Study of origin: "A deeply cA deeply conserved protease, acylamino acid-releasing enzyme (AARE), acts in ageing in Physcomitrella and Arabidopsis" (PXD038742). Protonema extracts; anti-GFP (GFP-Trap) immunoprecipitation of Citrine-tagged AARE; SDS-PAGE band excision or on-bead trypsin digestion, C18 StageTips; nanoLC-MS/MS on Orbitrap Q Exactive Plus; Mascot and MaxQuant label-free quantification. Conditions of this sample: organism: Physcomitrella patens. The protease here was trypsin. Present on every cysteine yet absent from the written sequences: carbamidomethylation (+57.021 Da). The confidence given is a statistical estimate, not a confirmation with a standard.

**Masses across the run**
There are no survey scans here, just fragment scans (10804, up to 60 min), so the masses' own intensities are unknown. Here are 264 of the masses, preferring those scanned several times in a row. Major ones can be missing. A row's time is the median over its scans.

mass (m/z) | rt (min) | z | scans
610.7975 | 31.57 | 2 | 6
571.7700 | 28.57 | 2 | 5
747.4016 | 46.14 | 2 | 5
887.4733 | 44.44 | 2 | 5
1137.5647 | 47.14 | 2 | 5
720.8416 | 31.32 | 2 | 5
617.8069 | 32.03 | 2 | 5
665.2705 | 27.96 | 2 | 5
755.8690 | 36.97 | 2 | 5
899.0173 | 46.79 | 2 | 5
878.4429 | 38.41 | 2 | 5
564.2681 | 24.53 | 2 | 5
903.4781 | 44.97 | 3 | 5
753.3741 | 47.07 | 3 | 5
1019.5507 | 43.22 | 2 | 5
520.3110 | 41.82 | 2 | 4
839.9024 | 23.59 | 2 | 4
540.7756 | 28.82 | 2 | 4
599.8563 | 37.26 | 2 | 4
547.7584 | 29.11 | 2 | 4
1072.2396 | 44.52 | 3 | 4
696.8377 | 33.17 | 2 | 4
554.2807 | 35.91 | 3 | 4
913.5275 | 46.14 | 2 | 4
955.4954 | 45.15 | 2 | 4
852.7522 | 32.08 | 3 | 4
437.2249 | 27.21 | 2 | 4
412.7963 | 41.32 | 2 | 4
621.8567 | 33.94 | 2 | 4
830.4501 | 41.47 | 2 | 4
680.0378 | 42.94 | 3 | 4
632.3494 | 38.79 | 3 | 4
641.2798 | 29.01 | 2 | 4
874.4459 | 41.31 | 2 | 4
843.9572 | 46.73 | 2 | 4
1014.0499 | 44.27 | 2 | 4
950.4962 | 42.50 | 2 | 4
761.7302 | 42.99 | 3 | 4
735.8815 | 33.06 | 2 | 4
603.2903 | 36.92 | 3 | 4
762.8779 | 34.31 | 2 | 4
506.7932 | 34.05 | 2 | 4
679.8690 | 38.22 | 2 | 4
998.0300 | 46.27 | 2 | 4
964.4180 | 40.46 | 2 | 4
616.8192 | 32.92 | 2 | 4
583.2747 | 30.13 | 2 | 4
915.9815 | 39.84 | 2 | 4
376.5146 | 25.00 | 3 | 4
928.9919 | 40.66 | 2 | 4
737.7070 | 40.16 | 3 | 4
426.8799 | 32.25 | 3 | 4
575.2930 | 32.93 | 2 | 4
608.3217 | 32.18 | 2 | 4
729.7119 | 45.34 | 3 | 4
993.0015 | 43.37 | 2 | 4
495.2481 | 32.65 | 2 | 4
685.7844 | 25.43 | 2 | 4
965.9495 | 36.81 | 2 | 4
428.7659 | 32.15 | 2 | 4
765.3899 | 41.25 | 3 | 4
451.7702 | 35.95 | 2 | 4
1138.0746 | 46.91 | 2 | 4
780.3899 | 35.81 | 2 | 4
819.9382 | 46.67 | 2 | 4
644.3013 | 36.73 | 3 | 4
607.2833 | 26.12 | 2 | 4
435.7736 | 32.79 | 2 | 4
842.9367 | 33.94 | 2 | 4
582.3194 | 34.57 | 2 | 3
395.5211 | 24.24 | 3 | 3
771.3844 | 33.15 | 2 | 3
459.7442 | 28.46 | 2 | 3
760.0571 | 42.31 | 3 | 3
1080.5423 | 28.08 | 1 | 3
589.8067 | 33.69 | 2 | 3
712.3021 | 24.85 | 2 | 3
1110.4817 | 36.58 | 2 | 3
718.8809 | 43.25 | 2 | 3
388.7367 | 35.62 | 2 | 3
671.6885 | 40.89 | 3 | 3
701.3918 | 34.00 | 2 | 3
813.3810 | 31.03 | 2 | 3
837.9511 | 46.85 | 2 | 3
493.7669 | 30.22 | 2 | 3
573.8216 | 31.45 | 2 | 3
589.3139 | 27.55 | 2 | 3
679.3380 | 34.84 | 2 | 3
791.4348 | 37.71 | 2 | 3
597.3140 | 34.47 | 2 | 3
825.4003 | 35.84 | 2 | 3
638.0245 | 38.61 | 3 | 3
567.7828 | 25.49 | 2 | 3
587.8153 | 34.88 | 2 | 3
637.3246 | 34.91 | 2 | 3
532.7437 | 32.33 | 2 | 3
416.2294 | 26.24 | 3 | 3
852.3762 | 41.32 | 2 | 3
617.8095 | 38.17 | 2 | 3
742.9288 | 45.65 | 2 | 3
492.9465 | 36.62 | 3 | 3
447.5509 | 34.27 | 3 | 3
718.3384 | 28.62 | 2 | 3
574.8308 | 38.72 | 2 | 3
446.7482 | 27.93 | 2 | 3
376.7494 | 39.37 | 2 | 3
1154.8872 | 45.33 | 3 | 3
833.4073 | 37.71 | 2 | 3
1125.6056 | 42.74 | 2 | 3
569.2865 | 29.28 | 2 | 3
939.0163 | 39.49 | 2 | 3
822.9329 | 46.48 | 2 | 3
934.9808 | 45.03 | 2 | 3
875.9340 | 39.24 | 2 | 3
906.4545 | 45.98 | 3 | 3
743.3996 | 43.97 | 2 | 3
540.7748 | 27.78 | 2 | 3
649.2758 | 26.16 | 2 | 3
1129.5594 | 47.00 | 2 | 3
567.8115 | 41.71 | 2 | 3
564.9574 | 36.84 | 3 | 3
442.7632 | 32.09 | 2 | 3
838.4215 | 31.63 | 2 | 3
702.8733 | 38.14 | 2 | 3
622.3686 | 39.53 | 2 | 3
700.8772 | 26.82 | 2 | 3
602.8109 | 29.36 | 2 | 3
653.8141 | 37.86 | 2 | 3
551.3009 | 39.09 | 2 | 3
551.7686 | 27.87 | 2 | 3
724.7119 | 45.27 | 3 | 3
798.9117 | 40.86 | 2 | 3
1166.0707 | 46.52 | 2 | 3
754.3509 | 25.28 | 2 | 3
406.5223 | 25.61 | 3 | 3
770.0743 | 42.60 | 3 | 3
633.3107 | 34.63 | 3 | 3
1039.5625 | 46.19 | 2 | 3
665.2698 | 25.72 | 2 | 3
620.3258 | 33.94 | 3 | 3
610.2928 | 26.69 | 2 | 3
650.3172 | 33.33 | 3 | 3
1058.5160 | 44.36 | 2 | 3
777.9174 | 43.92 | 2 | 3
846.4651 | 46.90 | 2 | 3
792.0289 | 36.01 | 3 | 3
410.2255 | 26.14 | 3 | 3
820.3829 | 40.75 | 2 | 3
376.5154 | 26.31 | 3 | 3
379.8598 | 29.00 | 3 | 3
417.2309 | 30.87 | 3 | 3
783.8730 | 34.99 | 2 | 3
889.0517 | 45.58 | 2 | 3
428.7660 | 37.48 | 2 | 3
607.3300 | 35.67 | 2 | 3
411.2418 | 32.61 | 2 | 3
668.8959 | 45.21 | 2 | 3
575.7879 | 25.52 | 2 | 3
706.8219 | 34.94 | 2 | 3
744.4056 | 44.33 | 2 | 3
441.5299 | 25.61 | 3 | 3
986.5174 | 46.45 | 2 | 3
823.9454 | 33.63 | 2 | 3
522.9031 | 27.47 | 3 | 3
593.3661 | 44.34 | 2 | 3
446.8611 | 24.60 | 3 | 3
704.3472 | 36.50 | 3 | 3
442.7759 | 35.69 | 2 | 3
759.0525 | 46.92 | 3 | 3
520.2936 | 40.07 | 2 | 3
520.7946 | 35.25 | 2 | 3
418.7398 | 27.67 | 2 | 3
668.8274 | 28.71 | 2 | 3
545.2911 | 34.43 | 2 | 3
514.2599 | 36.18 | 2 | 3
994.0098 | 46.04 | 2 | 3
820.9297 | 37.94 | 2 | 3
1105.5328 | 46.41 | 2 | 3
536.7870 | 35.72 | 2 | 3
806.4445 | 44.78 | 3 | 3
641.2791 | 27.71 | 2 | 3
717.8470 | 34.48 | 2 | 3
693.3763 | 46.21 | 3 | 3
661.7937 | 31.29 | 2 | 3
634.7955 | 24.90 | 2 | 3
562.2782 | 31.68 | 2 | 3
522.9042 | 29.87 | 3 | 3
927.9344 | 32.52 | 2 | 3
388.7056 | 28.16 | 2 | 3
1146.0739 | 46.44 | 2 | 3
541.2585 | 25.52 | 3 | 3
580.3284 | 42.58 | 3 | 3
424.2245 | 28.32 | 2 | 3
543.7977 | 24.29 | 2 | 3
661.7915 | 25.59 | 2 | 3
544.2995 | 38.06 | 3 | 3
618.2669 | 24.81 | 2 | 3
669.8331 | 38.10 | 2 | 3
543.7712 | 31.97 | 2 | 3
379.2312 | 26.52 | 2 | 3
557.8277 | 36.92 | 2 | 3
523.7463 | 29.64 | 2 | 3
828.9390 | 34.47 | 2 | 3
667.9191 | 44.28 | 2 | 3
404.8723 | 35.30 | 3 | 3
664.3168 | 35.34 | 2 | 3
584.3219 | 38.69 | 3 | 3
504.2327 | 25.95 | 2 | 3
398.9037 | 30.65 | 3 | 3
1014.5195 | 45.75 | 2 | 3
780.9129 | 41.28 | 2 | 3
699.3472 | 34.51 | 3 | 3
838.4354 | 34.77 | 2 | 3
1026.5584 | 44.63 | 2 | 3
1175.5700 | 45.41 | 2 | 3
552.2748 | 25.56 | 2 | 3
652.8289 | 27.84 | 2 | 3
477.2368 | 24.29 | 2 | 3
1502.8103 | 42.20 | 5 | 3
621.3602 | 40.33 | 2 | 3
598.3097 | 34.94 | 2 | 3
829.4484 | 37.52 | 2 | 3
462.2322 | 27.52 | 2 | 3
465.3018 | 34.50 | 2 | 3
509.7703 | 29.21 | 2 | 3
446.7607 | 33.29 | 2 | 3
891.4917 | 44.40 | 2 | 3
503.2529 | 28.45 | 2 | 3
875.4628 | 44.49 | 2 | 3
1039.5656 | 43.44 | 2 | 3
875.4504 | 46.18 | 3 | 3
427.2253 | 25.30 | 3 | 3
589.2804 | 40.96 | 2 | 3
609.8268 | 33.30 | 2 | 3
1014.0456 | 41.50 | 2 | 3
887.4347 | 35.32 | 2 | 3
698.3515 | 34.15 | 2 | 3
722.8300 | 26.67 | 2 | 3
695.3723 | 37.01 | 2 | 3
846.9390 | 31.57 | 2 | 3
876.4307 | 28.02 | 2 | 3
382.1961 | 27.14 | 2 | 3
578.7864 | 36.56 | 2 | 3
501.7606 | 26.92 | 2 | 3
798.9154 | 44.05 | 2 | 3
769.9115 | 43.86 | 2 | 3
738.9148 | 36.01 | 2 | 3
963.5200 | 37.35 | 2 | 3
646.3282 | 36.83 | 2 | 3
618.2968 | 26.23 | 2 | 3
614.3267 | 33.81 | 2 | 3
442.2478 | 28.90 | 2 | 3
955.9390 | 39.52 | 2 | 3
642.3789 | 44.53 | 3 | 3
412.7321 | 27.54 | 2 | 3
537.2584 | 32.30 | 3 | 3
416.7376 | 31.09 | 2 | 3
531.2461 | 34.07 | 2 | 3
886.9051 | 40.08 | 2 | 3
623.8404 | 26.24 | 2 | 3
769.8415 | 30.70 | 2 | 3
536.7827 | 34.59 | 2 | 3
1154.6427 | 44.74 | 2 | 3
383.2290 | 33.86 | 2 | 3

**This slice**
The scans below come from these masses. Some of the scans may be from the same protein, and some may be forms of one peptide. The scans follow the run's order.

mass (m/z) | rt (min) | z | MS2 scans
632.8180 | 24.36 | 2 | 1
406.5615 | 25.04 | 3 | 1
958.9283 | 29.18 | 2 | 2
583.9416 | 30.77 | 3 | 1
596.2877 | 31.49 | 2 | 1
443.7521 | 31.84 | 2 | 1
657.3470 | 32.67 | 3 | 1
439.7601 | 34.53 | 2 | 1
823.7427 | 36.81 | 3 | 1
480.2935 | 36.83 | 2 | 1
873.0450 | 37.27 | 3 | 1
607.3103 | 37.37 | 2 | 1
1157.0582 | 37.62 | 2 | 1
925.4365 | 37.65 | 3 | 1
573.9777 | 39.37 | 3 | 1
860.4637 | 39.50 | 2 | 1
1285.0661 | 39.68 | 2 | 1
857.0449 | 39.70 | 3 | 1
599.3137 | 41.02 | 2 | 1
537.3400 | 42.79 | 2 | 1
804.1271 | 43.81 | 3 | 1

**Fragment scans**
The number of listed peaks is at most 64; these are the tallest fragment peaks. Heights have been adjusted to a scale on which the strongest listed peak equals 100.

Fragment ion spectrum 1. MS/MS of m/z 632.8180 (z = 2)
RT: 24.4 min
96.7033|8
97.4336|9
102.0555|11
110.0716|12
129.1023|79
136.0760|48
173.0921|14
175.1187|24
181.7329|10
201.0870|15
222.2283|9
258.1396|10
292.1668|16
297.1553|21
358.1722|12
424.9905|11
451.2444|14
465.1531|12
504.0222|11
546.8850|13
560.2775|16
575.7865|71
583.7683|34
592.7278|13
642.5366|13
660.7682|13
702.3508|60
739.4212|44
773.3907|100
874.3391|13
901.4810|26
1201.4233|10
Peak identities: 102.0555 is a1 | 136.0760 is imm Y | 173.0921 is a2 | 175.1187 is y1 | 201.0870 is b2 | 292.1668 is YK internal | 358.1722 is y3-NH3 | 451.2444 is y9^2+ | 560.2775 is y5 | 702.3508 is y7 | 773.3907 is y8 | 901.4810 is y9
Proposed peptide: EAYKAAAGQAER
Confidence in the match: 0.98
Protein: Uncharacterized protein (LOC112287633, A0A7I4A193, Physcomitrium patens)

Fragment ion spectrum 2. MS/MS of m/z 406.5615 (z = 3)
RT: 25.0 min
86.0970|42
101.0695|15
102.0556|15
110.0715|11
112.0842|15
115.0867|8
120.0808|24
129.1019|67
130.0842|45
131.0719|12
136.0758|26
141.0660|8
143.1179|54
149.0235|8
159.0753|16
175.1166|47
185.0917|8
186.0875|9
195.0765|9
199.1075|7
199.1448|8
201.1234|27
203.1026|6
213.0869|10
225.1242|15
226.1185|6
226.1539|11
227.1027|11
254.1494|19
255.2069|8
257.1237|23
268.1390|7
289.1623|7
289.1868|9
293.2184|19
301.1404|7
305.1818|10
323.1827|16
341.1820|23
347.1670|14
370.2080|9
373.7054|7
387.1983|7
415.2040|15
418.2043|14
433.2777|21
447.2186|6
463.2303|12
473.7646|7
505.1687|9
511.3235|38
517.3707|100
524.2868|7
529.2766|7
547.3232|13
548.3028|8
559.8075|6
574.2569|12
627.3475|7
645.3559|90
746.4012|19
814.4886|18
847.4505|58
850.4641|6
Peak identities: 129.1019 is y1-H2O | 130.0842 is y1-NH3 | 143.1179 is a2 | 201.1234 is y2-NH3 | 254.1494 is b3-H2O | 305.1818 is y3 | 323.1827 is y6^2+ | 341.1820 is PDK internal | 373.7054 is y7^2+ | 433.2777 is y4 | 473.7646 is y9^2+ | 524.2868 is y10^2+ | 548.3028 is y5 | 559.8075 is y11^2+ | 627.3475 is y6-H2O | 645.3559 is y6 | 746.4012 is y7 | 847.4505 is y8
Proposed peptide: VATVTTPDKSAK
Confidence in the match: 0.99
Protein: Uncharacterized protein (LOC112287633, A0A7I4A193, Physcomitrium patens)

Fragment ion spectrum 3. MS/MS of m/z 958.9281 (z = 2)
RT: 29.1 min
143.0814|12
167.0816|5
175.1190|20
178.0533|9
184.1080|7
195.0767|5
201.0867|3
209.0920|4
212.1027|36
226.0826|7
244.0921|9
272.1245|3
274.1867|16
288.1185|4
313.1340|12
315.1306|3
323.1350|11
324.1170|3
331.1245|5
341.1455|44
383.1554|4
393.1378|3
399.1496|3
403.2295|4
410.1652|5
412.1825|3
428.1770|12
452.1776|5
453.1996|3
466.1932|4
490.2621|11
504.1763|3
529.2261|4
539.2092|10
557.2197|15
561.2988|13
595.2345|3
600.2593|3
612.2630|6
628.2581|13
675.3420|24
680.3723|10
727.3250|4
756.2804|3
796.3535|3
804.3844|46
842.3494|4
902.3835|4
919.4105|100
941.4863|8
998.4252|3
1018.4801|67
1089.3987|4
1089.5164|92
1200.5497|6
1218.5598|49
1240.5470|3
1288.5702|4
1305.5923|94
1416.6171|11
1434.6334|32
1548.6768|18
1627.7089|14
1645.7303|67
Peak identities: 143.0814 is b2 | 175.1190 is y1 | 184.1080 is PN-CO internal | 201.0867 is AE internal | 212.1027 is PN internal | 226.0826 is NE-H2O internal | 244.0921 is NE internal | 272.1245 is b3 | 274.1867 is y2 | 288.1185 is SEA internal | 315.1306 is ENA internal | 323.1350 is EPN-H2O internal | 331.1245 is NES internal | 341.1455 is EPN internal | 403.2295 is y3 | 412.1825 is AEPN internal | 428.1770 is PNES internal | 466.1932 is b5-NH3 | 490.2621 is y4 | 557.2197 is PNESE internal | 561.2988 is y5 | 595.2345 is b6-NH3 | 612.2630 is b6 | 628.2581 is PNESEA internal | 675.3420 is y6 | 804.3844 is y7 | 902.3835 is y8-NH3 | 919.4105 is y8 | 1018.4801 is y9 | 1089.5164 is y10 | 1200.5497 is y11-H2O | 1218.5598 is y11 | 1288.5702 is y12-NH3 | 1305.5923 is y12 | 1416.6171 is y13-H2O | 1434.6334 is y13 | 1548.6768 is y14 | 1627.7089 is y15-H2O | 1645.7303 is y15
Proposed peptide: AAEPNESEAVDENASEVR
Confidence in the match: 0.99
Protein: Uncharacterized protein (LOC112287633, A0A7I4A193, Physcomitrium patens)

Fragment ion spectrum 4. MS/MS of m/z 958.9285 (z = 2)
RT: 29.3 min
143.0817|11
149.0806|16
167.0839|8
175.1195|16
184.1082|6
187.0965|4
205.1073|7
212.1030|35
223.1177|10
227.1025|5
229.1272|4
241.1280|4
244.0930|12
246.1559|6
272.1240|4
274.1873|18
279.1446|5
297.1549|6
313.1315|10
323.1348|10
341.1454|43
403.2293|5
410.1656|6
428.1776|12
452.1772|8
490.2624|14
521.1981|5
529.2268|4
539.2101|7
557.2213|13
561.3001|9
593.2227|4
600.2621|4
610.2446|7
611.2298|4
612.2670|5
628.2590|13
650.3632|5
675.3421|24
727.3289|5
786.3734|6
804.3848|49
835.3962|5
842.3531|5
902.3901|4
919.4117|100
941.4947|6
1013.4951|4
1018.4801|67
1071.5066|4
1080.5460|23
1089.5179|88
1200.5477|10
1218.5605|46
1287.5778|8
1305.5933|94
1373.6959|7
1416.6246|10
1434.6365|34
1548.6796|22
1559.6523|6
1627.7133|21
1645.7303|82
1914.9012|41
Same precursor as scan 3 and at about the same time. Shared peaks include that scan's y8, y9, y10, y11, y12, y13, y14 and y15.
Peak identities: 143.0817 is b2 | 175.1195 is y1 | 184.1082 is PN-CO internal | 212.1030 is PN internal | 227.1025 is EP internal | 244.0930 is NE internal | 272.1240 is b3 | 274.1873 is y2 | 323.1348 is EPN-H2O internal | 341.1454 is EPN internal | 403.2293 is y3 | 428.1776 is PNES internal | 490.2624 is y4 | 557.2213 is PNESE internal | 561.3001 is y5 | 612.2670 is b6 | 628.2590 is PNESEA internal | 675.3421 is y6 | 786.3734 is y7-H2O | 804.3848 is y7 | 902.3901 is y8-NH3 | 919.4117 is y8 | 1018.4801 is y9 | 1071.5066 is y10-H2O | 1089.5179 is y10 | 1200.5477 is y11-H2O | 1218.5605 is y11 | 1287.5778 is y12-H2O | 1305.5933 is y12 | 1416.6246 is y13-H2O | 1434.6365 is y13 | 1548.6796 is y14 | 1627.7133 is y15-H2O | 1645.7303 is y15
Proposed peptide: AAEPNESEAVDENASEVR
Confidence in the match: 0.99
Protein: Uncharacterized protein (LOC112287633, A0A7I4A193, Physcomitrium patens)

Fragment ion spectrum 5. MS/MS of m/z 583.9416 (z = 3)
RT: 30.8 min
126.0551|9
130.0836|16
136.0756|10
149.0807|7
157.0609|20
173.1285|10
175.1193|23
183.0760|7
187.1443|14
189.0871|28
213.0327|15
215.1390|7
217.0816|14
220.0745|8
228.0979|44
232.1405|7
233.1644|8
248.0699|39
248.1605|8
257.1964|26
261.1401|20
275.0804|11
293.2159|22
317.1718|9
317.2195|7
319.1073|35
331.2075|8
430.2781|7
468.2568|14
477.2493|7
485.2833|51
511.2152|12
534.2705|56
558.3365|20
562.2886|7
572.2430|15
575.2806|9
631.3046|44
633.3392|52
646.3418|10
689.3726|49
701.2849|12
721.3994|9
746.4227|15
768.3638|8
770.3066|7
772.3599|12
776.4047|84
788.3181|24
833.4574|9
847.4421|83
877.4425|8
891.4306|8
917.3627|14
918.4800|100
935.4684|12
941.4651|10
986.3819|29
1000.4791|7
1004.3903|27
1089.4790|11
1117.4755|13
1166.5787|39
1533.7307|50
Peak identities: 189.0871 is a2 | 217.0816 is b2 | 275.0804 is GCG internal | 317.1718 is y6^2+ | 317.2195 is y3 | 477.2493 is y4 | 534.2705 is y5 | 633.3392 is y6 | 746.4227 is y7 | 770.3066 is b8-H2O | 788.3181 is b8 | 833.4574 is y8 | 917.3627 is b9 | 986.3819 is b10-H2O | 1004.3903 is b10 | 1089.4790 is a11 | 1117.4755 is b11 | 1533.7307 is y15
Proposed peptide: SEGERGGDESLVGCGIK
Confidence in the match: 0.99
Protein: Uncharacterized protein (LOC112287633, A0A7I4A193, Physcomitrium patens)

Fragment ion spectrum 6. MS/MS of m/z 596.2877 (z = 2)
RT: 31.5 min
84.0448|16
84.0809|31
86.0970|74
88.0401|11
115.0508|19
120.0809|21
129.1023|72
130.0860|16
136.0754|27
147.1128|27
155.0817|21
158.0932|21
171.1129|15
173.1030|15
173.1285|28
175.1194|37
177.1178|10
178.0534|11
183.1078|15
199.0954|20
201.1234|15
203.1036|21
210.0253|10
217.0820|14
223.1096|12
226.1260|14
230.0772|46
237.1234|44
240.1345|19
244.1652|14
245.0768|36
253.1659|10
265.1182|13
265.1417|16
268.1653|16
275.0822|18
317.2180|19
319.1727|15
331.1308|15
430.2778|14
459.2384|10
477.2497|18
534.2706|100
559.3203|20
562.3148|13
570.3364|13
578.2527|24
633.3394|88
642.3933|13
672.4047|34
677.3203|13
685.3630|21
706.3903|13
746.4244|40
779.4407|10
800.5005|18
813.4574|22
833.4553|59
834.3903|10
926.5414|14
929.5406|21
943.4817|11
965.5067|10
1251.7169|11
Compared with scan 5, this peptide measures about 558.24 Da lighter. The peaks in common include scan 5's y3, y4, y5, y6, y7 and y8. Moved by the same mass: that scan's b8 to 230.0772 (b3 here).
Peak identities: 84.0448 is imm E-H2O | 84.0809 is imm K-NH3 | 86.0970 is imm L/I | 88.0401 is imm D | 115.0508 is b2 | 129.1023 is y1-H2O | 130.0860 is y1-NH3 | 147.1128 is y1 | 230.0772 is b3 | 275.0822 is GCG internal | 317.2180 is y3 | 459.2384 is y4-H2O | 477.2497 is y4 | 534.2706 is y5 | 633.3394 is y6 | 746.4244 is y7 | 833.4553 is y8
Proposed peptide: GGDESLVGCGIK
Confidence in the match: 0.99
Protein: Uncharacterized protein (LOC112287633, A0A7I4A193, Physcomitrium patens)

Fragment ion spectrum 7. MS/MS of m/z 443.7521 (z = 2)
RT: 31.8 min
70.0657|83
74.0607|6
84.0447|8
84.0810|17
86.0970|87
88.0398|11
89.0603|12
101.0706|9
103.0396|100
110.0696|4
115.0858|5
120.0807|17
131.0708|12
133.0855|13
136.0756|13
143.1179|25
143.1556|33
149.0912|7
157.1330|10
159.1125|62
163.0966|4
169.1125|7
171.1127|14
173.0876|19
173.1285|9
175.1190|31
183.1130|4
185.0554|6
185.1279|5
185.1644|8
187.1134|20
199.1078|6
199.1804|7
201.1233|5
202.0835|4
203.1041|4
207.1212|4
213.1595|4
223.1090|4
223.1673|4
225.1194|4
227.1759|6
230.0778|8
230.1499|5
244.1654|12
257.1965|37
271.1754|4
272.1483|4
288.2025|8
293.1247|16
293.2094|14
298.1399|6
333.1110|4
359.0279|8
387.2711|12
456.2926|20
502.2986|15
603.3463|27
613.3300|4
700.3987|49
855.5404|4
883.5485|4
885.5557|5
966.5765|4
Peak identities: 70.0657 is imm P | 74.0607 is imm T | 86.0970 is imm L/I | 88.0398 is imm D | 159.1125 is a2 | 175.1190 is y1 | 271.1754 is y2-NH3 | 288.2025 is y2 | 387.2711 is y3 | 502.2986 is y4 | 603.3463 is y5 | 700.3987 is y6
Proposed peptide: SVPTDVLR
Confidence in the match: 0.99
Protein: Uncharacterized protein (LOC112287633, A0A7I4A193, Physcomitrium patens)

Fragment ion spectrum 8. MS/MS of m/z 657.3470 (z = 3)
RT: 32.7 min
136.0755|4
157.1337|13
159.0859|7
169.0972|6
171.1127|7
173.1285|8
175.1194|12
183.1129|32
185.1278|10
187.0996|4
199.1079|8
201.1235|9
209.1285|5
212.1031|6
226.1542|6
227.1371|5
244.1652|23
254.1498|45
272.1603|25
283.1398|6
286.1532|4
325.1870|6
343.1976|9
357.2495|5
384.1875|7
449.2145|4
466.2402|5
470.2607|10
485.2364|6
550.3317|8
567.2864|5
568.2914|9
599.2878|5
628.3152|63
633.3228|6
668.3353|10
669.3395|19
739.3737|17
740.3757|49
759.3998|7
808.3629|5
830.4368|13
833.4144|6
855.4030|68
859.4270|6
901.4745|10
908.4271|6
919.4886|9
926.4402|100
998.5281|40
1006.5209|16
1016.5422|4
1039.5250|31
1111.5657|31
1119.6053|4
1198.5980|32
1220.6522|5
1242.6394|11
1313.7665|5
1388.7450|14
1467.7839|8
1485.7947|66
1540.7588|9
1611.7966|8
Peak identities: 136.0755 is imm Y | 171.1127 is a2 | 199.1079 is b2 | 226.1542 is y2-H2O | 227.1371 is y2-NH3 | 244.1652 is y2 | 283.1398 is PNA internal | 384.1875 is b4 | 470.2607 is y4 | 485.2364 is b5 | 633.3228 is y5 | 833.4144 is b9-H2O | 901.4745 is y8-H2O | 919.4886 is y8 | 1006.5209 is y9 | 1119.6053 is y10 | 1220.6522 is y11 | 1388.7450 is y13 | 1467.7839 is y14-H2O | 1485.7947 is y14
Proposed peptide: TPNATPPATLSGTKYPEPK
Confidence in the match: 0.99
Protein: Uncharacterized protein (LOC112287633, A0A7I4A193, Physcomitrium patens)

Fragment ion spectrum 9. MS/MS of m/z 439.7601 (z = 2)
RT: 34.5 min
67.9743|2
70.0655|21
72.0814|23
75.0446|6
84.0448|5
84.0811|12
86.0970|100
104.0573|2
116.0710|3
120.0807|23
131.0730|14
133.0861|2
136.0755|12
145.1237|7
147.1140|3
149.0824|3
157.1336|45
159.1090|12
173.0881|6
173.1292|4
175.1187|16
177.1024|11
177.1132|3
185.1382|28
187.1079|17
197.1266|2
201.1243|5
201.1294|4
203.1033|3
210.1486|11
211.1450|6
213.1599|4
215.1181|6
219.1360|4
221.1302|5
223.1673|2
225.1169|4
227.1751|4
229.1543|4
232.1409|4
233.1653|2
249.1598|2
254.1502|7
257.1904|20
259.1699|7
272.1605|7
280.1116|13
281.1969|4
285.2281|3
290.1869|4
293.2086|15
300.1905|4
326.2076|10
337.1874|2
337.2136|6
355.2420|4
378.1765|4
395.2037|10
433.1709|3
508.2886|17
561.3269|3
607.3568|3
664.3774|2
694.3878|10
Peak identities: 72.0814 is imm V | 86.0970 is imm L/I | 136.0755 is imm Y | 157.1336 is a2 | 173.1292 is LS-CO internal | 175.1187 is y1 | 187.1079 is SV internal | 201.1243 is LS internal | 213.1599 is VL internal | 232.1409 is y2 | 254.1502 is b3-H2O | 272.1605 is b3 | 300.1905 is LSV internal | 378.1765 is y3-NH3 | 395.2037 is y3 | 508.2886 is y4 | 607.3568 is y5 | 694.3878 is y6
Proposed peptide: ALSVLYGR
Confidence in the match: 0.99
Protein: Uncharacterized protein (LOC112287633, A0A7I4A193, Physcomitrium patens)

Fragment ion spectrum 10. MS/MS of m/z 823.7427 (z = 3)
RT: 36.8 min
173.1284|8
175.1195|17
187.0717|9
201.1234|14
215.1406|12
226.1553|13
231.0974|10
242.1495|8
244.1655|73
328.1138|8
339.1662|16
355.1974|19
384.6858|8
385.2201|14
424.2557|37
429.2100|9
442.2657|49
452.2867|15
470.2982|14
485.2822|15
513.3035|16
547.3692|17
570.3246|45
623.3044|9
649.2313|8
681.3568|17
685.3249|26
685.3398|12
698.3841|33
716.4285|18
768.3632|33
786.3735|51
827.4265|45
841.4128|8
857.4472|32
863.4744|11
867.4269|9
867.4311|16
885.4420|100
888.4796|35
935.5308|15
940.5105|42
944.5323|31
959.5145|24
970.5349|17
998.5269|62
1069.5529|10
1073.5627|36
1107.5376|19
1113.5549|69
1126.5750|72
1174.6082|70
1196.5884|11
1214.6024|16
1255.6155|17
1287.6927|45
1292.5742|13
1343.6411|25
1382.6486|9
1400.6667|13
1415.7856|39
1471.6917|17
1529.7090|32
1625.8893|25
Peak identities: 173.1284 is TV-CO internal | 187.0717 is GE internal | 201.1234 is TV internal | 226.1553 is y2-H2O | 231.0974 is ET internal | 244.1655 is y2 | 384.6858 is b7-H2O^2+ | 385.2201 is b3 | 424.2557 is y4-H2O | 442.2657 is y4 | 513.3035 is y5 | 570.3246 is y6 | 681.3568 is y7-NH3 | 685.3249 is b6 | 698.3841 is y7 | 768.3632 is b7-H2O | 786.3735 is b7 | 827.4265 is y8 | 857.4472 is a8 | 867.4311 is b8-H2O | 885.4420 is b8 | 940.5105 is y9 | 970.5349 is a9 | 998.5269 is b9 | 1069.5529 is y10 | 1113.5549 is b10 | 1126.5750 is y11 | 1196.5884 is b11-H2O | 1214.6024 is b11 | 1255.6155 is y12 | 1343.6411 is b12 | 1382.6486 is b13-H2O | 1400.6667 is b13 | 1471.6917 is y14 | 1529.7090 is b14
Proposed peptide: RIDNGETVLDTEGELEQGAPTPK
Confidence in the match: 0.99
Protein: Uncharacterized protein (LOC112287633, A0A7I4A193, Physcomitrium patens)

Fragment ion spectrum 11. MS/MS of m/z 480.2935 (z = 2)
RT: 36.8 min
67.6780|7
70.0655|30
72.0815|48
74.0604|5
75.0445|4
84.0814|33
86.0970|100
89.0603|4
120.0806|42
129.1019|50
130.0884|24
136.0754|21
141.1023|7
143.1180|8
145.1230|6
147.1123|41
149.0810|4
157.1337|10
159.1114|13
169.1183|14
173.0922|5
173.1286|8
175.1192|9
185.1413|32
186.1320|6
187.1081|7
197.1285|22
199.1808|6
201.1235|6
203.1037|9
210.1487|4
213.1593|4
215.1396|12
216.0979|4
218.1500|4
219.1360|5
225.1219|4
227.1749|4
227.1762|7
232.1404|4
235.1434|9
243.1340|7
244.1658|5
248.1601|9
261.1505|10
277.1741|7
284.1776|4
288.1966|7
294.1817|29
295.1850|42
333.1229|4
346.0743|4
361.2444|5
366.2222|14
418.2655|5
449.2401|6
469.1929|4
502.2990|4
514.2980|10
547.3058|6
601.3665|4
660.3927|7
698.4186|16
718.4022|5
Peak identities: 72.0815 is imm V | 74.0604 is imm T | 84.0814 is imm K-NH3 | 86.0970 is imm L/I | 129.1019 is y1-H2O | 130.0884 is y1-NH3 | 147.1123 is y1 | 159.1114 is a2 | 187.1081 is b2 | 201.1235 is y2-NH3 | 218.1500 is y2 | 418.2655 is y4 | 547.3058 is y5 | 660.3927 is y6
Proposed peptide: VSILETVAK
Confidence in the match: 0.99
Protein: Uncharacterized protein (LOC112287633, A0A7I4A193, Physcomitrium patens)

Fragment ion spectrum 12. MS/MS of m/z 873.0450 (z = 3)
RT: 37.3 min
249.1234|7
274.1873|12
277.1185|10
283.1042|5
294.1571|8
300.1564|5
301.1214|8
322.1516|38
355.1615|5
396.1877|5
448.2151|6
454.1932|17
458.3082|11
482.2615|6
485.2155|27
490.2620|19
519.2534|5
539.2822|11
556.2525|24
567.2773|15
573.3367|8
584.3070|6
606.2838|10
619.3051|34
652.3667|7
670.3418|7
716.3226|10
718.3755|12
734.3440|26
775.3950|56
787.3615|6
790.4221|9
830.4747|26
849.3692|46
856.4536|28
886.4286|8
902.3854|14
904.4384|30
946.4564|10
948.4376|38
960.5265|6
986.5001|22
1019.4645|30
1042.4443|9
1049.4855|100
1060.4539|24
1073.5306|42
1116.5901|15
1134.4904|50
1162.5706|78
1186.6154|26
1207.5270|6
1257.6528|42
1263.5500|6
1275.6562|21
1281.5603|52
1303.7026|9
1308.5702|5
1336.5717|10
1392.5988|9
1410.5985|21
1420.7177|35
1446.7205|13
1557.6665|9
Peak identities: 274.1873 is y2 | 490.2620 is y4 | 619.3051 is y5 | 716.3226 is b7 | 718.3755 is y6 | 775.3950 is y7 | 787.3615 is b8 | 849.3692 is y15-H2O^2+ | 886.4286 is y8-H2O | 902.3854 is b9 | 904.4384 is y8 | 1019.4645 is y9 | 1042.4443 is b11-H2O | 1060.4539 is b11 | 1134.4904 is y10 | 1207.5270 is b12 | 1263.5500 is y11-H2O | 1281.5603 is y11 | 1308.5702 is a13 | 1336.5717 is b13 | 1392.5988 is y12-H2O | 1410.5985 is y12 | 1557.6665 is y13
Proposed peptide: SAEGKDQADSAFEFDDEGVESEVR
Confidence in the match: 0.99
Protein: Uncharacterized protein (LOC112287633, A0A7I4A193, Physcomitrium patens)

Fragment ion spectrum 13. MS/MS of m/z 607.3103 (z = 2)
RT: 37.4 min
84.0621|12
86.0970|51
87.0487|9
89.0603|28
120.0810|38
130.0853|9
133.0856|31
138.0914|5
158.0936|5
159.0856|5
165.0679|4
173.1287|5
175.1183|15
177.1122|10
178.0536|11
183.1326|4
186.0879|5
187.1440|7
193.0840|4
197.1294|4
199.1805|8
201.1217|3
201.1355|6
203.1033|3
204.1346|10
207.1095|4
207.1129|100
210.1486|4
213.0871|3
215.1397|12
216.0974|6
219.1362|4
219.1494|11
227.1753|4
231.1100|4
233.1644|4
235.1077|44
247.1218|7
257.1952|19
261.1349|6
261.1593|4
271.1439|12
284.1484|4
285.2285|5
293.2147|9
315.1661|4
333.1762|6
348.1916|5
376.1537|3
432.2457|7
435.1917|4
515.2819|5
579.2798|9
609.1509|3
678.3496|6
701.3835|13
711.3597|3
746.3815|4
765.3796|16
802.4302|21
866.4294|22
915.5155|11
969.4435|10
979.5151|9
Peak identities: 86.0970 is imm L/I | 120.0810 is imm F | 130.0853 is y1-NH3 | 187.1440 is LT-CO internal | 197.1294 is LT-H2O internal | 204.1346 is y2 | 207.1129 is a2 | 215.1397 is LT internal | 233.1644 is FL-CO internal | 235.1077 is b2 | 261.1593 is FL internal | 315.1661 is y3-H2O | 333.1762 is y3 | 348.1916 is b3 | 376.1537 is M(ox)VE internal | 432.2457 is y4 | 435.1917 is TSVM(ox) internal | 515.2819 is y5-CH4SO | 579.2798 is y5 | 678.3496 is y6 | 701.3835 is y7-CH4SO | 765.3796 is y7 | 802.4302 is y8-CH4SO | 866.4294 is y8 | 915.5155 is y9-CH4SO | 979.5151 is y9
Proposed peptide: SFLTSVM(ox)VEGK
Confidence in the match: 0.99
Protein: Uncharacterized protein (LOC112287633, A0A7I4A193, Physcomitrium patens)

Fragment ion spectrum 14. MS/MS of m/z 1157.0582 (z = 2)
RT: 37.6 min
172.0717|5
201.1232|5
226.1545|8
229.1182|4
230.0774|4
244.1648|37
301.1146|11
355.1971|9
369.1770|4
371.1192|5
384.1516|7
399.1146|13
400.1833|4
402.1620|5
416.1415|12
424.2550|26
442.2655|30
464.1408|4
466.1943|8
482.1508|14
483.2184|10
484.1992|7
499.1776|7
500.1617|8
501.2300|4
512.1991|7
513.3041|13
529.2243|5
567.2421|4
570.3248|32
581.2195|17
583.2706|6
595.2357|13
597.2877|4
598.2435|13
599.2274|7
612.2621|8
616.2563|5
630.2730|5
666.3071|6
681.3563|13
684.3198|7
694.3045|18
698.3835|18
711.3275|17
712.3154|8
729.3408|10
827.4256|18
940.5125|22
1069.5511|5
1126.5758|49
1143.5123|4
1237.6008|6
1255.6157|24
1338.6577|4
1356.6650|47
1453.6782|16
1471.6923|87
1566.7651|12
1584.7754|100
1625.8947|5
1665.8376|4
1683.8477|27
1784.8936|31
Compared with scan 10, this peptide measures about 156.10 Da lighter. Recurring here: scan 10's y6, y7, y8, y9, y10, y11, y12 and y14. Moved by the same mass: scan 10's b3 to 229.1182 (b2 here), b6 to 529.2243 (b5 here), b7 to 630.2730 (b6 here), b8 to 729.3408 (b7 here).
Peak identities: 172.0717 is NG internal | 201.1232 is a2 | 226.1545 is y2-H2O | 229.1182 is b2 | 230.0774 is DN internal | 244.1648 is y2 | 301.1146 is NGE internal | 400.1833 is b4 | 402.1620 is NGET internal | 416.1415 is DNGE internal | 424.2550 is y4-H2O | 442.2655 is y4 | 501.2300 is a5 | 512.1991 is b5-NH3 | 513.3041 is y5 | 529.2243 is b5 | 570.3248 is y6 | 612.2621 is b6-H2O | 630.2730 is b6 | 681.3563 is y7-NH3 | 698.3835 is y7 | 711.3275 is b7-H2O | 712.3154 is b7-NH3 | 729.3408 is b7 | 827.4256 is y8 | 940.5125 is y9 | 1069.5511 is y10 | 1126.5758 is y11 | 1237.6008 is y12-H2O | 1255.6157 is y12 | 1338.6577 is y13-H2O | 1356.6650 is y13 | 1453.6782 is y14-H2O | 1471.6923 is y14 | 1566.7651 is y15-H2O | 1584.7754 is y15 | 1665.8376 is y16-H2O | 1683.8477 is y16 | 1784.8936 is y17
Proposed peptide: IDNGETVLDTEGELEQGAPTPK
Confidence in the match: 0.99
Protein: Uncharacterized protein (LOC112287633, A0A7I4A193, Physcomitrium patens)

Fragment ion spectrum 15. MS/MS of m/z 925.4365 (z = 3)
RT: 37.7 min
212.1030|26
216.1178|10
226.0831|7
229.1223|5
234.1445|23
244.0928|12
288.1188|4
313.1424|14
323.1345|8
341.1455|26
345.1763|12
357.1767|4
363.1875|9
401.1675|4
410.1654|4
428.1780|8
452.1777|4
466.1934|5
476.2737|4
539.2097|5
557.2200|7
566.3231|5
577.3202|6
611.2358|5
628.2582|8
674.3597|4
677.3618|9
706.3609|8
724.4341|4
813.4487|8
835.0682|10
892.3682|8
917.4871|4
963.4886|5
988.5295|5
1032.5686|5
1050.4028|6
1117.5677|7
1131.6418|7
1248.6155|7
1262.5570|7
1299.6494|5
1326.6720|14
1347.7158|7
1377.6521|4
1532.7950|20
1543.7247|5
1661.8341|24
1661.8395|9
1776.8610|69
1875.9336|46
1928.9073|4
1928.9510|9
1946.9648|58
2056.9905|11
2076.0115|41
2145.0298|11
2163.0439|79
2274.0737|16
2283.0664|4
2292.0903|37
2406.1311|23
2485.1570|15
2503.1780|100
Relative to scan 4, the neutral mass is about 857.45 Da heavier. Shifted by that mass: scan 4's y1 to 1032.5686 (y9 here), y2 to 1131.6418 (y10 here), y4 to 1347.7158 (y12 here), y6 to 1532.7950 (y14 here), y7 to 1661.8341 (y15 here).
Peak identities: 212.1030 is PN internal | 226.0831 is NE-H2O internal | 234.1445 is y2 | 244.0928 is NE internal | 288.1188 is SEA internal | 323.1345 is EPN-H2O internal | 341.1455 is EPN internal | 345.1763 is y3-H2O | 363.1875 is y3 | 428.1780 is PNES internal | 466.1934 is b5-NH3 | 476.2737 is y4 | 557.2200 is PNESE internal | 566.3231 is y10^2+ | 577.3202 is y5 | 628.2582 is PNESEA internal | 674.3597 is y12^2+ | 706.3609 is y6 | 835.0682 is y23^3+ | 1032.5686 is y9 | 1131.6418 is y10 | 1347.7158 is y12 | 1532.7950 is y14 | 1661.8341 is y15 | 1776.8610 is y16 | 1875.9336 is y17 | 1928.9510 is y18-H2O | 1946.9648 is y18 | 2076.0115 is y19 | 2145.0298 is y20-H2O | 2163.0439 is y20 | 2274.0737 is y21-H2O | 2292.0903 is y21 | 2406.1311 is y22 | 2485.1570 is y23-H2O | 2503.1780 is y23
Proposed peptide: AAEPNESEAVDENASEVRAVETIESK
Confidence in the match: 0.99
Protein: Uncharacterized protein (LOC112287633, A0A7I4A193, Physcomitrium patens)

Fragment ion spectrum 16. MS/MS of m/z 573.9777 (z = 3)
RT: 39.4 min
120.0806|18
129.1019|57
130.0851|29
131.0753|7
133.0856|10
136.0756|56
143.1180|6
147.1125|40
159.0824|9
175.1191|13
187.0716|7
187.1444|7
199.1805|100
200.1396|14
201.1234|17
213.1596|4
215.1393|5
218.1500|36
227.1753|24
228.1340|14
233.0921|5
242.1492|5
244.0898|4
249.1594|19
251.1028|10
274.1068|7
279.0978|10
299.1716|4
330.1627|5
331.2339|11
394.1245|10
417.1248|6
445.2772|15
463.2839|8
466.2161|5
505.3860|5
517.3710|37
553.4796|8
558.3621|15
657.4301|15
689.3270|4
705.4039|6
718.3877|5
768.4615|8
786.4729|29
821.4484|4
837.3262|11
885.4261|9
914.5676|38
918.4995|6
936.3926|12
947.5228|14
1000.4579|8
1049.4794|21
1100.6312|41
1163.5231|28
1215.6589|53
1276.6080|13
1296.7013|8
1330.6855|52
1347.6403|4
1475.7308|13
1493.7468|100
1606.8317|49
Peak identities: 129.1019 is y1-H2O | 130.0851 is y1-NH3 | 136.0756 is imm Y | 147.1125 is y1 | 187.0716 is GE internal | 199.1805 is a2 | 200.1396 is y2-H2O | 201.1234 is y2-NH3 | 213.1596 is VL internal | 218.1500 is y2 | 227.1753 is b2 | 228.1340 is LN internal | 251.1028 is YD-CO internal | 279.0978 is YD internal | 299.1716 is NLA internal | 331.2339 is y3 | 394.1245 is YDD internal | 417.1248 is DDGE internal | 445.2772 is y4 | 558.3621 is y5 | 657.4301 is y6 | 768.4615 is y7-H2O | 786.4729 is y7 | 914.5676 is y8 | 1100.6312 is y10 | 1215.6589 is y11 | 1330.6855 is y12 | 1475.7308 is y13-H2O | 1493.7468 is y13 | 1606.8317 is y14
Proposed peptide: ILYDDGEKEVLNLAK
Confidence in the match: 0.99
Protein: Uncharacterized protein (LOC112287633, A0A7I4A193, Physcomitrium patens)

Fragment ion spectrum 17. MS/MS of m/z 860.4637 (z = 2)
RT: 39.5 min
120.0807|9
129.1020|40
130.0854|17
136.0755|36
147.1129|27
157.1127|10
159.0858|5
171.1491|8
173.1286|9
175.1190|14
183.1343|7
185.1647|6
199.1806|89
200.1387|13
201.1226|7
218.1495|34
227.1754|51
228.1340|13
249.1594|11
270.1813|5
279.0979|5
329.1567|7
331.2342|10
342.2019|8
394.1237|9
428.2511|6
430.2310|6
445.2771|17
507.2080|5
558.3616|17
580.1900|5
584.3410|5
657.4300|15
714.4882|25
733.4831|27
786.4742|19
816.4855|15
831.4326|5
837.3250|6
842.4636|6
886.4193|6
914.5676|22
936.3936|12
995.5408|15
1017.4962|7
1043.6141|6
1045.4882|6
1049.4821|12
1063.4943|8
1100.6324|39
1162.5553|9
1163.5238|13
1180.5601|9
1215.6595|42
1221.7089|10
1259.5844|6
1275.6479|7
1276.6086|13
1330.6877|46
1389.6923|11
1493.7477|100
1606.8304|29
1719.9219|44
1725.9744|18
The same neutral mass as scan 16, at another charge and at about the same time. Recurring here: that scan's y6, y7, y8, y10, y11, y12, y13 and y14.
Peak identities: 129.1020 is y1-H2O | 130.0854 is y1-NH3 | 136.0755 is imm Y | 147.1129 is y1 | 199.1806 is a2 | 200.1387 is y2-H2O | 201.1226 is y2-NH3 | 218.1495 is y2 | 227.1754 is b2 | 228.1340 is LN internal | 279.0979 is YD internal | 331.2342 is y3 | 342.2019 is EVL internal | 394.1237 is YDD internal | 428.2511 is y4-NH3 | 445.2771 is y4 | 507.2080 is LYDD internal | 558.3616 is y5 | 657.4300 is y6 | 786.4742 is y7 | 914.5676 is y8 | 1043.6141 is y9 | 1045.4882 is b9-H2O | 1063.4943 is b9 | 1100.6324 is y10 | 1162.5553 is b10 | 1215.6595 is y11 | 1275.6479 is b11 | 1330.6877 is y12 | 1389.6923 is b12 | 1493.7477 is y13 | 1606.8304 is y14 | 1719.9219 is prec
Proposed peptide: ILYDDGEKEVLNLAK
Confidence in the match: 0.99
Protein: Uncharacterized protein (LOC112287633, A0A7I4A193, Physcomitrium patens)

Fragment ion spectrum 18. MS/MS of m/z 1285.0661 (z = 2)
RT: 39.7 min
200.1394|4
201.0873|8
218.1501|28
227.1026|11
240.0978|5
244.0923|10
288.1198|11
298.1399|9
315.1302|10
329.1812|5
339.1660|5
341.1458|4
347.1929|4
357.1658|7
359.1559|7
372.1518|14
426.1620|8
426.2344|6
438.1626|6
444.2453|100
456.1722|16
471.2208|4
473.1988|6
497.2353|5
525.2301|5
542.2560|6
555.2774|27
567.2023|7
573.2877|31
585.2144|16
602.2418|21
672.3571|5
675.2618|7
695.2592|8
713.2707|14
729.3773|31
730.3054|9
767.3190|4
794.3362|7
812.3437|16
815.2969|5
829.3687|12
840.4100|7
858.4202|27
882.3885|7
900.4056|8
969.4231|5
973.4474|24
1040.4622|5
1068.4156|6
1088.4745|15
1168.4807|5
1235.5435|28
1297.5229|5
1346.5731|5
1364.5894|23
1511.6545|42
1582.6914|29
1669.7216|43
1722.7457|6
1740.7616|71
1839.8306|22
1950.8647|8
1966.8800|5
Peak identities: 200.1394 is y2-H2O | 201.0873 is AE internal | 218.1501 is y2 | 227.1026 is EP internal | 244.0923 is NE internal | 288.1198 is b3 | 298.1399 is PEA internal | 315.1302 is EAN internal | 329.1812 is y3-H2O | 341.1458 is b4-H2O | 347.1929 is y3 | 359.1559 is b4 | 372.1518 is NEQ internal | 426.2344 is y4-H2O | 444.2453 is y4 | 456.1722 is b5-NH3 | 471.2208 is NEQV internal | 473.1988 is b5 | 555.2774 is y5-H2O | 573.2877 is y5 | 585.2144 is b6-NH3 | 602.2418 is b6 | 672.3571 is y6 | 713.2707 is b7-NH3 | 729.3773 is y7 | 730.3054 is b7 | 812.3437 is b8-NH3 | 829.3687 is b8 | 840.4100 is y8-H2O | 858.4202 is y8 | 882.3885 is b9-H2O | 900.4056 is b9 | 969.4231 is b10-H2O | 973.4474 is y9 | 1040.4622 is b11-H2O | 1088.4745 is y10 | 1235.5435 is y11 | 1346.5731 is y12-H2O | 1364.5894 is y12 | 1511.6545 is y13 | 1582.6914 is y14 | 1669.7216 is y15 | 1722.7457 is y16-H2O | 1740.7616 is y16 | 1839.8306 is y17 | 1950.8647 is y18-NH3
Proposed peptide: SAEANEQVASAFEFDDEGVEPEAK
Confidence in the match: 0.99
Protein: a variant or close relative of Uncharacterized protein (LOC112287633, A0A7I4A193, Physcomitrium patens)

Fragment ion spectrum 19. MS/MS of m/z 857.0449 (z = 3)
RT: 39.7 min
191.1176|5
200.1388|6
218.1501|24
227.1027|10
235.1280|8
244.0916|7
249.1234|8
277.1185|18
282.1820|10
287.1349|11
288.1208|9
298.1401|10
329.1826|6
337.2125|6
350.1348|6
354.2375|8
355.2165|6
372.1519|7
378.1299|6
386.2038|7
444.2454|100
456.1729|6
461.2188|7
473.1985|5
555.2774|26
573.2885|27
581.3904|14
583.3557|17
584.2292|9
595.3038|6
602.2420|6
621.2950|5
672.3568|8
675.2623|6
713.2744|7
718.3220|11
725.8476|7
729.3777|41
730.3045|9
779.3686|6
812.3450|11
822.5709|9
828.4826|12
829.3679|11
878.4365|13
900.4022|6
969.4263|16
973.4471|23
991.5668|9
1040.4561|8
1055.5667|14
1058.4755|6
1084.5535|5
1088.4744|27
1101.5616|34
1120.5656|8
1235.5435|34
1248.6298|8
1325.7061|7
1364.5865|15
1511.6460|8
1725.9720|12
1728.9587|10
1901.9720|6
The same neutral mass as scan 18, at another charge and at about the same time. Shared peaks include scan 18's y5, y6, y7, y9, y10, y11, y12 and y13.
Peak identities: 200.1388 is y2-H2O | 218.1501 is y2 | 227.1027 is EP internal | 244.0916 is NE internal | 249.1234 is FE-CO internal | 277.1185 is FE internal | 288.1208 is b3 | 298.1401 is PEA internal | 329.1826 is y3-H2O | 372.1519 is NEQ internal | 378.1299 is FDD internal | 386.2038 is QVAS internal | 444.2454 is y4 | 456.1729 is b5-NH3 | 473.1985 is b5 | 555.2774 is y5-H2O | 573.2885 is y5 | 584.2292 is b6-H2O | 602.2420 is b6 | 672.3568 is y6 | 713.2744 is b7-NH3 | 729.3777 is y7 | 730.3045 is b7 | 812.3450 is b8-NH3 | 829.3679 is b8 | 900.4022 is b9 | 969.4263 is b10-H2O | 973.4471 is y9 | 1040.4561 is b11-H2O | 1058.4755 is b11 | 1088.4744 is y10 | 1235.5435 is y11 | 1364.5865 is y12 | 1511.6460 is y13
Proposed peptide: SAEANEQVASAFEFDDEGVEPEAK
Confidence in the match: 0.99
Protein: a variant or close relative of Uncharacterized protein (LOC112287633, A0A7I4A193, Physcomitrium patens)

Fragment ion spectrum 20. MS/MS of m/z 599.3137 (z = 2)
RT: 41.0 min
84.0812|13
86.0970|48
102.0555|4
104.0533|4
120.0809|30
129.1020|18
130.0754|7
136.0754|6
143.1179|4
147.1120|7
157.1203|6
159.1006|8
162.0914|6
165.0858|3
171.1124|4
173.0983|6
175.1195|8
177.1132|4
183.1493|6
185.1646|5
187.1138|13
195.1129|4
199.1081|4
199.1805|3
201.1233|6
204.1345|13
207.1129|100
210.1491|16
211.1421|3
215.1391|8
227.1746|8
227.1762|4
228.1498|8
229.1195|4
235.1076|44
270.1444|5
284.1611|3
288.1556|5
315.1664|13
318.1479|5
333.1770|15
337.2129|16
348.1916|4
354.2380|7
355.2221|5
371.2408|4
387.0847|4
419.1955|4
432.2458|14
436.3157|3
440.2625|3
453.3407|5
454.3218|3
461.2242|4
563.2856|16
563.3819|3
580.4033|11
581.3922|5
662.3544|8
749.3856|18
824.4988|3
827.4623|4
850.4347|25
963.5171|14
Compared with scan 13, the neutral mass is about 15.99 Da lighter. Recurring here: scan 13's b2, b3, y2, y3 and y4. Moved by the same mass: scan 13's y5 to 563.2856, y6 to 662.3544, y7 to 749.3856, y8 to 850.4347, y9 to 963.5171.
Peak identities: 84.0812 is imm K-NH3 | 86.0970 is imm L/I | 102.0555 is imm E | 104.0533 is imm M | 120.0809 is imm F | 129.1020 is y1-H2O | 147.1120 is y1 | 201.1233 is VE-CO internal | 204.1345 is y2 | 207.1129 is a2 | 215.1391 is LT internal | 229.1195 is VE internal | 235.1076 is b2 | 270.1444 is TSV-H2O internal | 288.1556 is TSV internal | 315.1664 is y3-H2O | 318.1479 is SVM internal | 333.1770 is y3 | 348.1916 is b3 | 419.1955 is TSVM internal | 432.2458 is y4 | 563.2856 is y5 | 662.3544 is y6 | 749.3856 is y7 | 850.4347 is y8 | 963.5171 is y9
Proposed peptide: SFLTSVMVEGK
Confidence in the match: 0.99
Protein: Uncharacterized protein (LOC112287633, A0A7I4A193, Physcomitrium patens)

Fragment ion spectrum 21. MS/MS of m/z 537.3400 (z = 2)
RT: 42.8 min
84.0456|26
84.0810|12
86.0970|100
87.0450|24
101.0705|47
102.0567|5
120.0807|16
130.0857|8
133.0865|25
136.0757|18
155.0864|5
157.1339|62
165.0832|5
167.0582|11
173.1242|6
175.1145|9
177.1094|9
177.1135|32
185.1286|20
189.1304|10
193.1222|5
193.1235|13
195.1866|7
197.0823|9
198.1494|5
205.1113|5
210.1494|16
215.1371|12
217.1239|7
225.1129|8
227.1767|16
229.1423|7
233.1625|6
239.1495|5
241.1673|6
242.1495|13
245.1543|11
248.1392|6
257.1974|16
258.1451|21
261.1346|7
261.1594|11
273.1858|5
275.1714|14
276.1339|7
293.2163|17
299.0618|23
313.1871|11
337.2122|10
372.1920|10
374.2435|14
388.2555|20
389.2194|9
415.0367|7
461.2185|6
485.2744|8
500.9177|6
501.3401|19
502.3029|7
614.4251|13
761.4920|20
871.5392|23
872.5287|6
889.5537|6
Peak identities: 84.0456 is imm Q-NH3 | 84.0810 is imm K-NH3 | 86.0970 is imm L/I | 101.0705 is imm Q | 120.0807 is imm F | 130.0857 is y1-NH3 | 157.1339 is a2 | 185.1286 is b2 | 258.1451 is y2-NH3 | 275.1714 is y2 | 313.1871 is b3 | 374.2435 is FIL internal | 388.2555 is y3 | 389.2194 is LQF internal | 501.3401 is y4 | 502.3029 is LQFI internal | 614.4251 is y5 | 761.4920 is y6 | 872.5287 is y7-NH3 | 889.5537 is y7
Proposed peptide: ALQFILLQK
Confidence in the match: 0.99
Protein: Uncharacterized protein (LOC112287633, A0A7I4A193, Physcomitrium patens)

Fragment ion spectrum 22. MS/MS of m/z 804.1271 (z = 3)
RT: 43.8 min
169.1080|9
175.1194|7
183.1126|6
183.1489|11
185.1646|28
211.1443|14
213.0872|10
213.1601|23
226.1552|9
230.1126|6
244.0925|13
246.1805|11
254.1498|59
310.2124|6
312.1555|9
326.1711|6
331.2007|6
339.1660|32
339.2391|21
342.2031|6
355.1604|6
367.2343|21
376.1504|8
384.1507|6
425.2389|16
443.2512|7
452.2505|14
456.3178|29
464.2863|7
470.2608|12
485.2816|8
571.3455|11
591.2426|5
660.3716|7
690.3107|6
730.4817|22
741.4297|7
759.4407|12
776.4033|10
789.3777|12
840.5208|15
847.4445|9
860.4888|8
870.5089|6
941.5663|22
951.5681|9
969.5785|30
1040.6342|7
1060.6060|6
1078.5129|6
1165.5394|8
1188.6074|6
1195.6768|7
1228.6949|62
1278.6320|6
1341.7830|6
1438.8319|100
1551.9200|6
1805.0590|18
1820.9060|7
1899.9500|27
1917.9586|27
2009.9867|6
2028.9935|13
Peak identities: 185.1646 is a2 | 213.1601 is b2 | 226.1552 is y2-H2O | 254.1498 is PGV internal | 310.2124 is VIP internal | 326.1711 is VPE internal | 342.2031 is b3 | 367.2343 is PGVI internal | 425.2389 is b4-H2O | 443.2512 is b4 | 452.2505 is y4-H2O | 464.2863 is PGVIP internal | 470.2608 is y4 | 660.3716 is PASIYK internal | 860.4888 is y7 | 1060.6060 is y9 | 1228.6949 is y11 | 1341.7830 is y12 | 1438.8319 is y13 | 1551.9200 is y14 | 1805.0590 is y17
Proposed peptide: LVETYPGVIPLPASIYKVPEPK
Confidence in the match: 0.99
Protein: a variant or close relative of Uncharacterized protein (LOC112287633, A0A7I4A193, Physcomitrium patens)

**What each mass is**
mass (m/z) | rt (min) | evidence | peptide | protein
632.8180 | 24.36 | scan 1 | EAYKAAAGQAER | Uncharacterized protein (A0A7I4A193)
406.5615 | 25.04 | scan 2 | VATVTTPDKSAK | Uncharacterized protein (A0A7I4A193)
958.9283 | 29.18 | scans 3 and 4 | AAEPNESEAVDENASEVR | Uncharacterized protein (A0A7I4A193)
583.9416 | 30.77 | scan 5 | SEGERGGDESLVGCGIK | Uncharacterized protein (A0A7I4A193)
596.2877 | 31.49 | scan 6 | GGDESLVGCGIK | Uncharacterized protein (A0A7I4A193)
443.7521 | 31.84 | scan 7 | SVPTDVLR | Uncharacterized protein (A0A7I4A193)
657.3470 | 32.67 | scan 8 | TPNATPPATLSGTKYPEPK | Uncharacterized protein (A0A7I4A193)
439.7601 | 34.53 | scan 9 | ALSVLYGR | Uncharacterized protein (A0A7I4A193)
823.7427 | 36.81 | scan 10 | RIDNGETVLDTEGELEQGAPTPK | Uncharacterized protein (A0A7I4A193)
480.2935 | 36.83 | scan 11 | VSILETVAK | Uncharacterized protein (A0A7I4A193)
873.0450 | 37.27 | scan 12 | SAEGKDQADSAFEFDDEGVESEVR | Uncharacterized protein (A0A7I4A193)
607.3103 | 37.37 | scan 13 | SFLTSVM(ox)VEGK | Uncharacterized protein (A0A7I4A193)
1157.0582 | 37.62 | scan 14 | IDNGETVLDTEGELEQGAPTPK | Uncharacterized protein (A0A7I4A193)
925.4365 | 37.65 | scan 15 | AAEPNESEAVDENASEVRAVETIESK | Uncharacterized protein (A0A7I4A193)
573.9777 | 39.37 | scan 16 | ILYDDGEKEVLNLAK | Uncharacterized protein (A0A7I4A193)
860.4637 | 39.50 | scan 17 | ILYDDGEKEVLNLAK | Uncharacterized protein (A0A7I4A193)
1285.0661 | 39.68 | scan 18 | SAEANEQVASAFEFDDEGVEPEAK | a variant or close relative of Uncharacterized protein (A0A7I4A193)
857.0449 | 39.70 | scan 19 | SAEANEQVASAFEFDDEGVEPEAK | a variant or close relative of Uncharacterized protein (A0A7I4A193)
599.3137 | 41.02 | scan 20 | SFLTSVMVEGK | Uncharacterized protein (A0A7I4A193)
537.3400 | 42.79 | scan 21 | ALQFILLQK | Uncharacterized protein (A0A7I4A193)
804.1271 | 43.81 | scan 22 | LVETYPGVIPLPASIYKVPEPK | a variant or close relative of Uncharacterized protein (A0A7I4A193)

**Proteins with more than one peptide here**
- Scans 1, 2, 3, 4, 5, 6, 7, 8, 9, 10, 11, 12, 13, 14, 15, 16, 17, 18, 19, 20, 21 and 22: 18 peptides of Uncharacterized protein (LOC112287633, A0A7I4A193, Physcomitrium patens) or of its close relatives.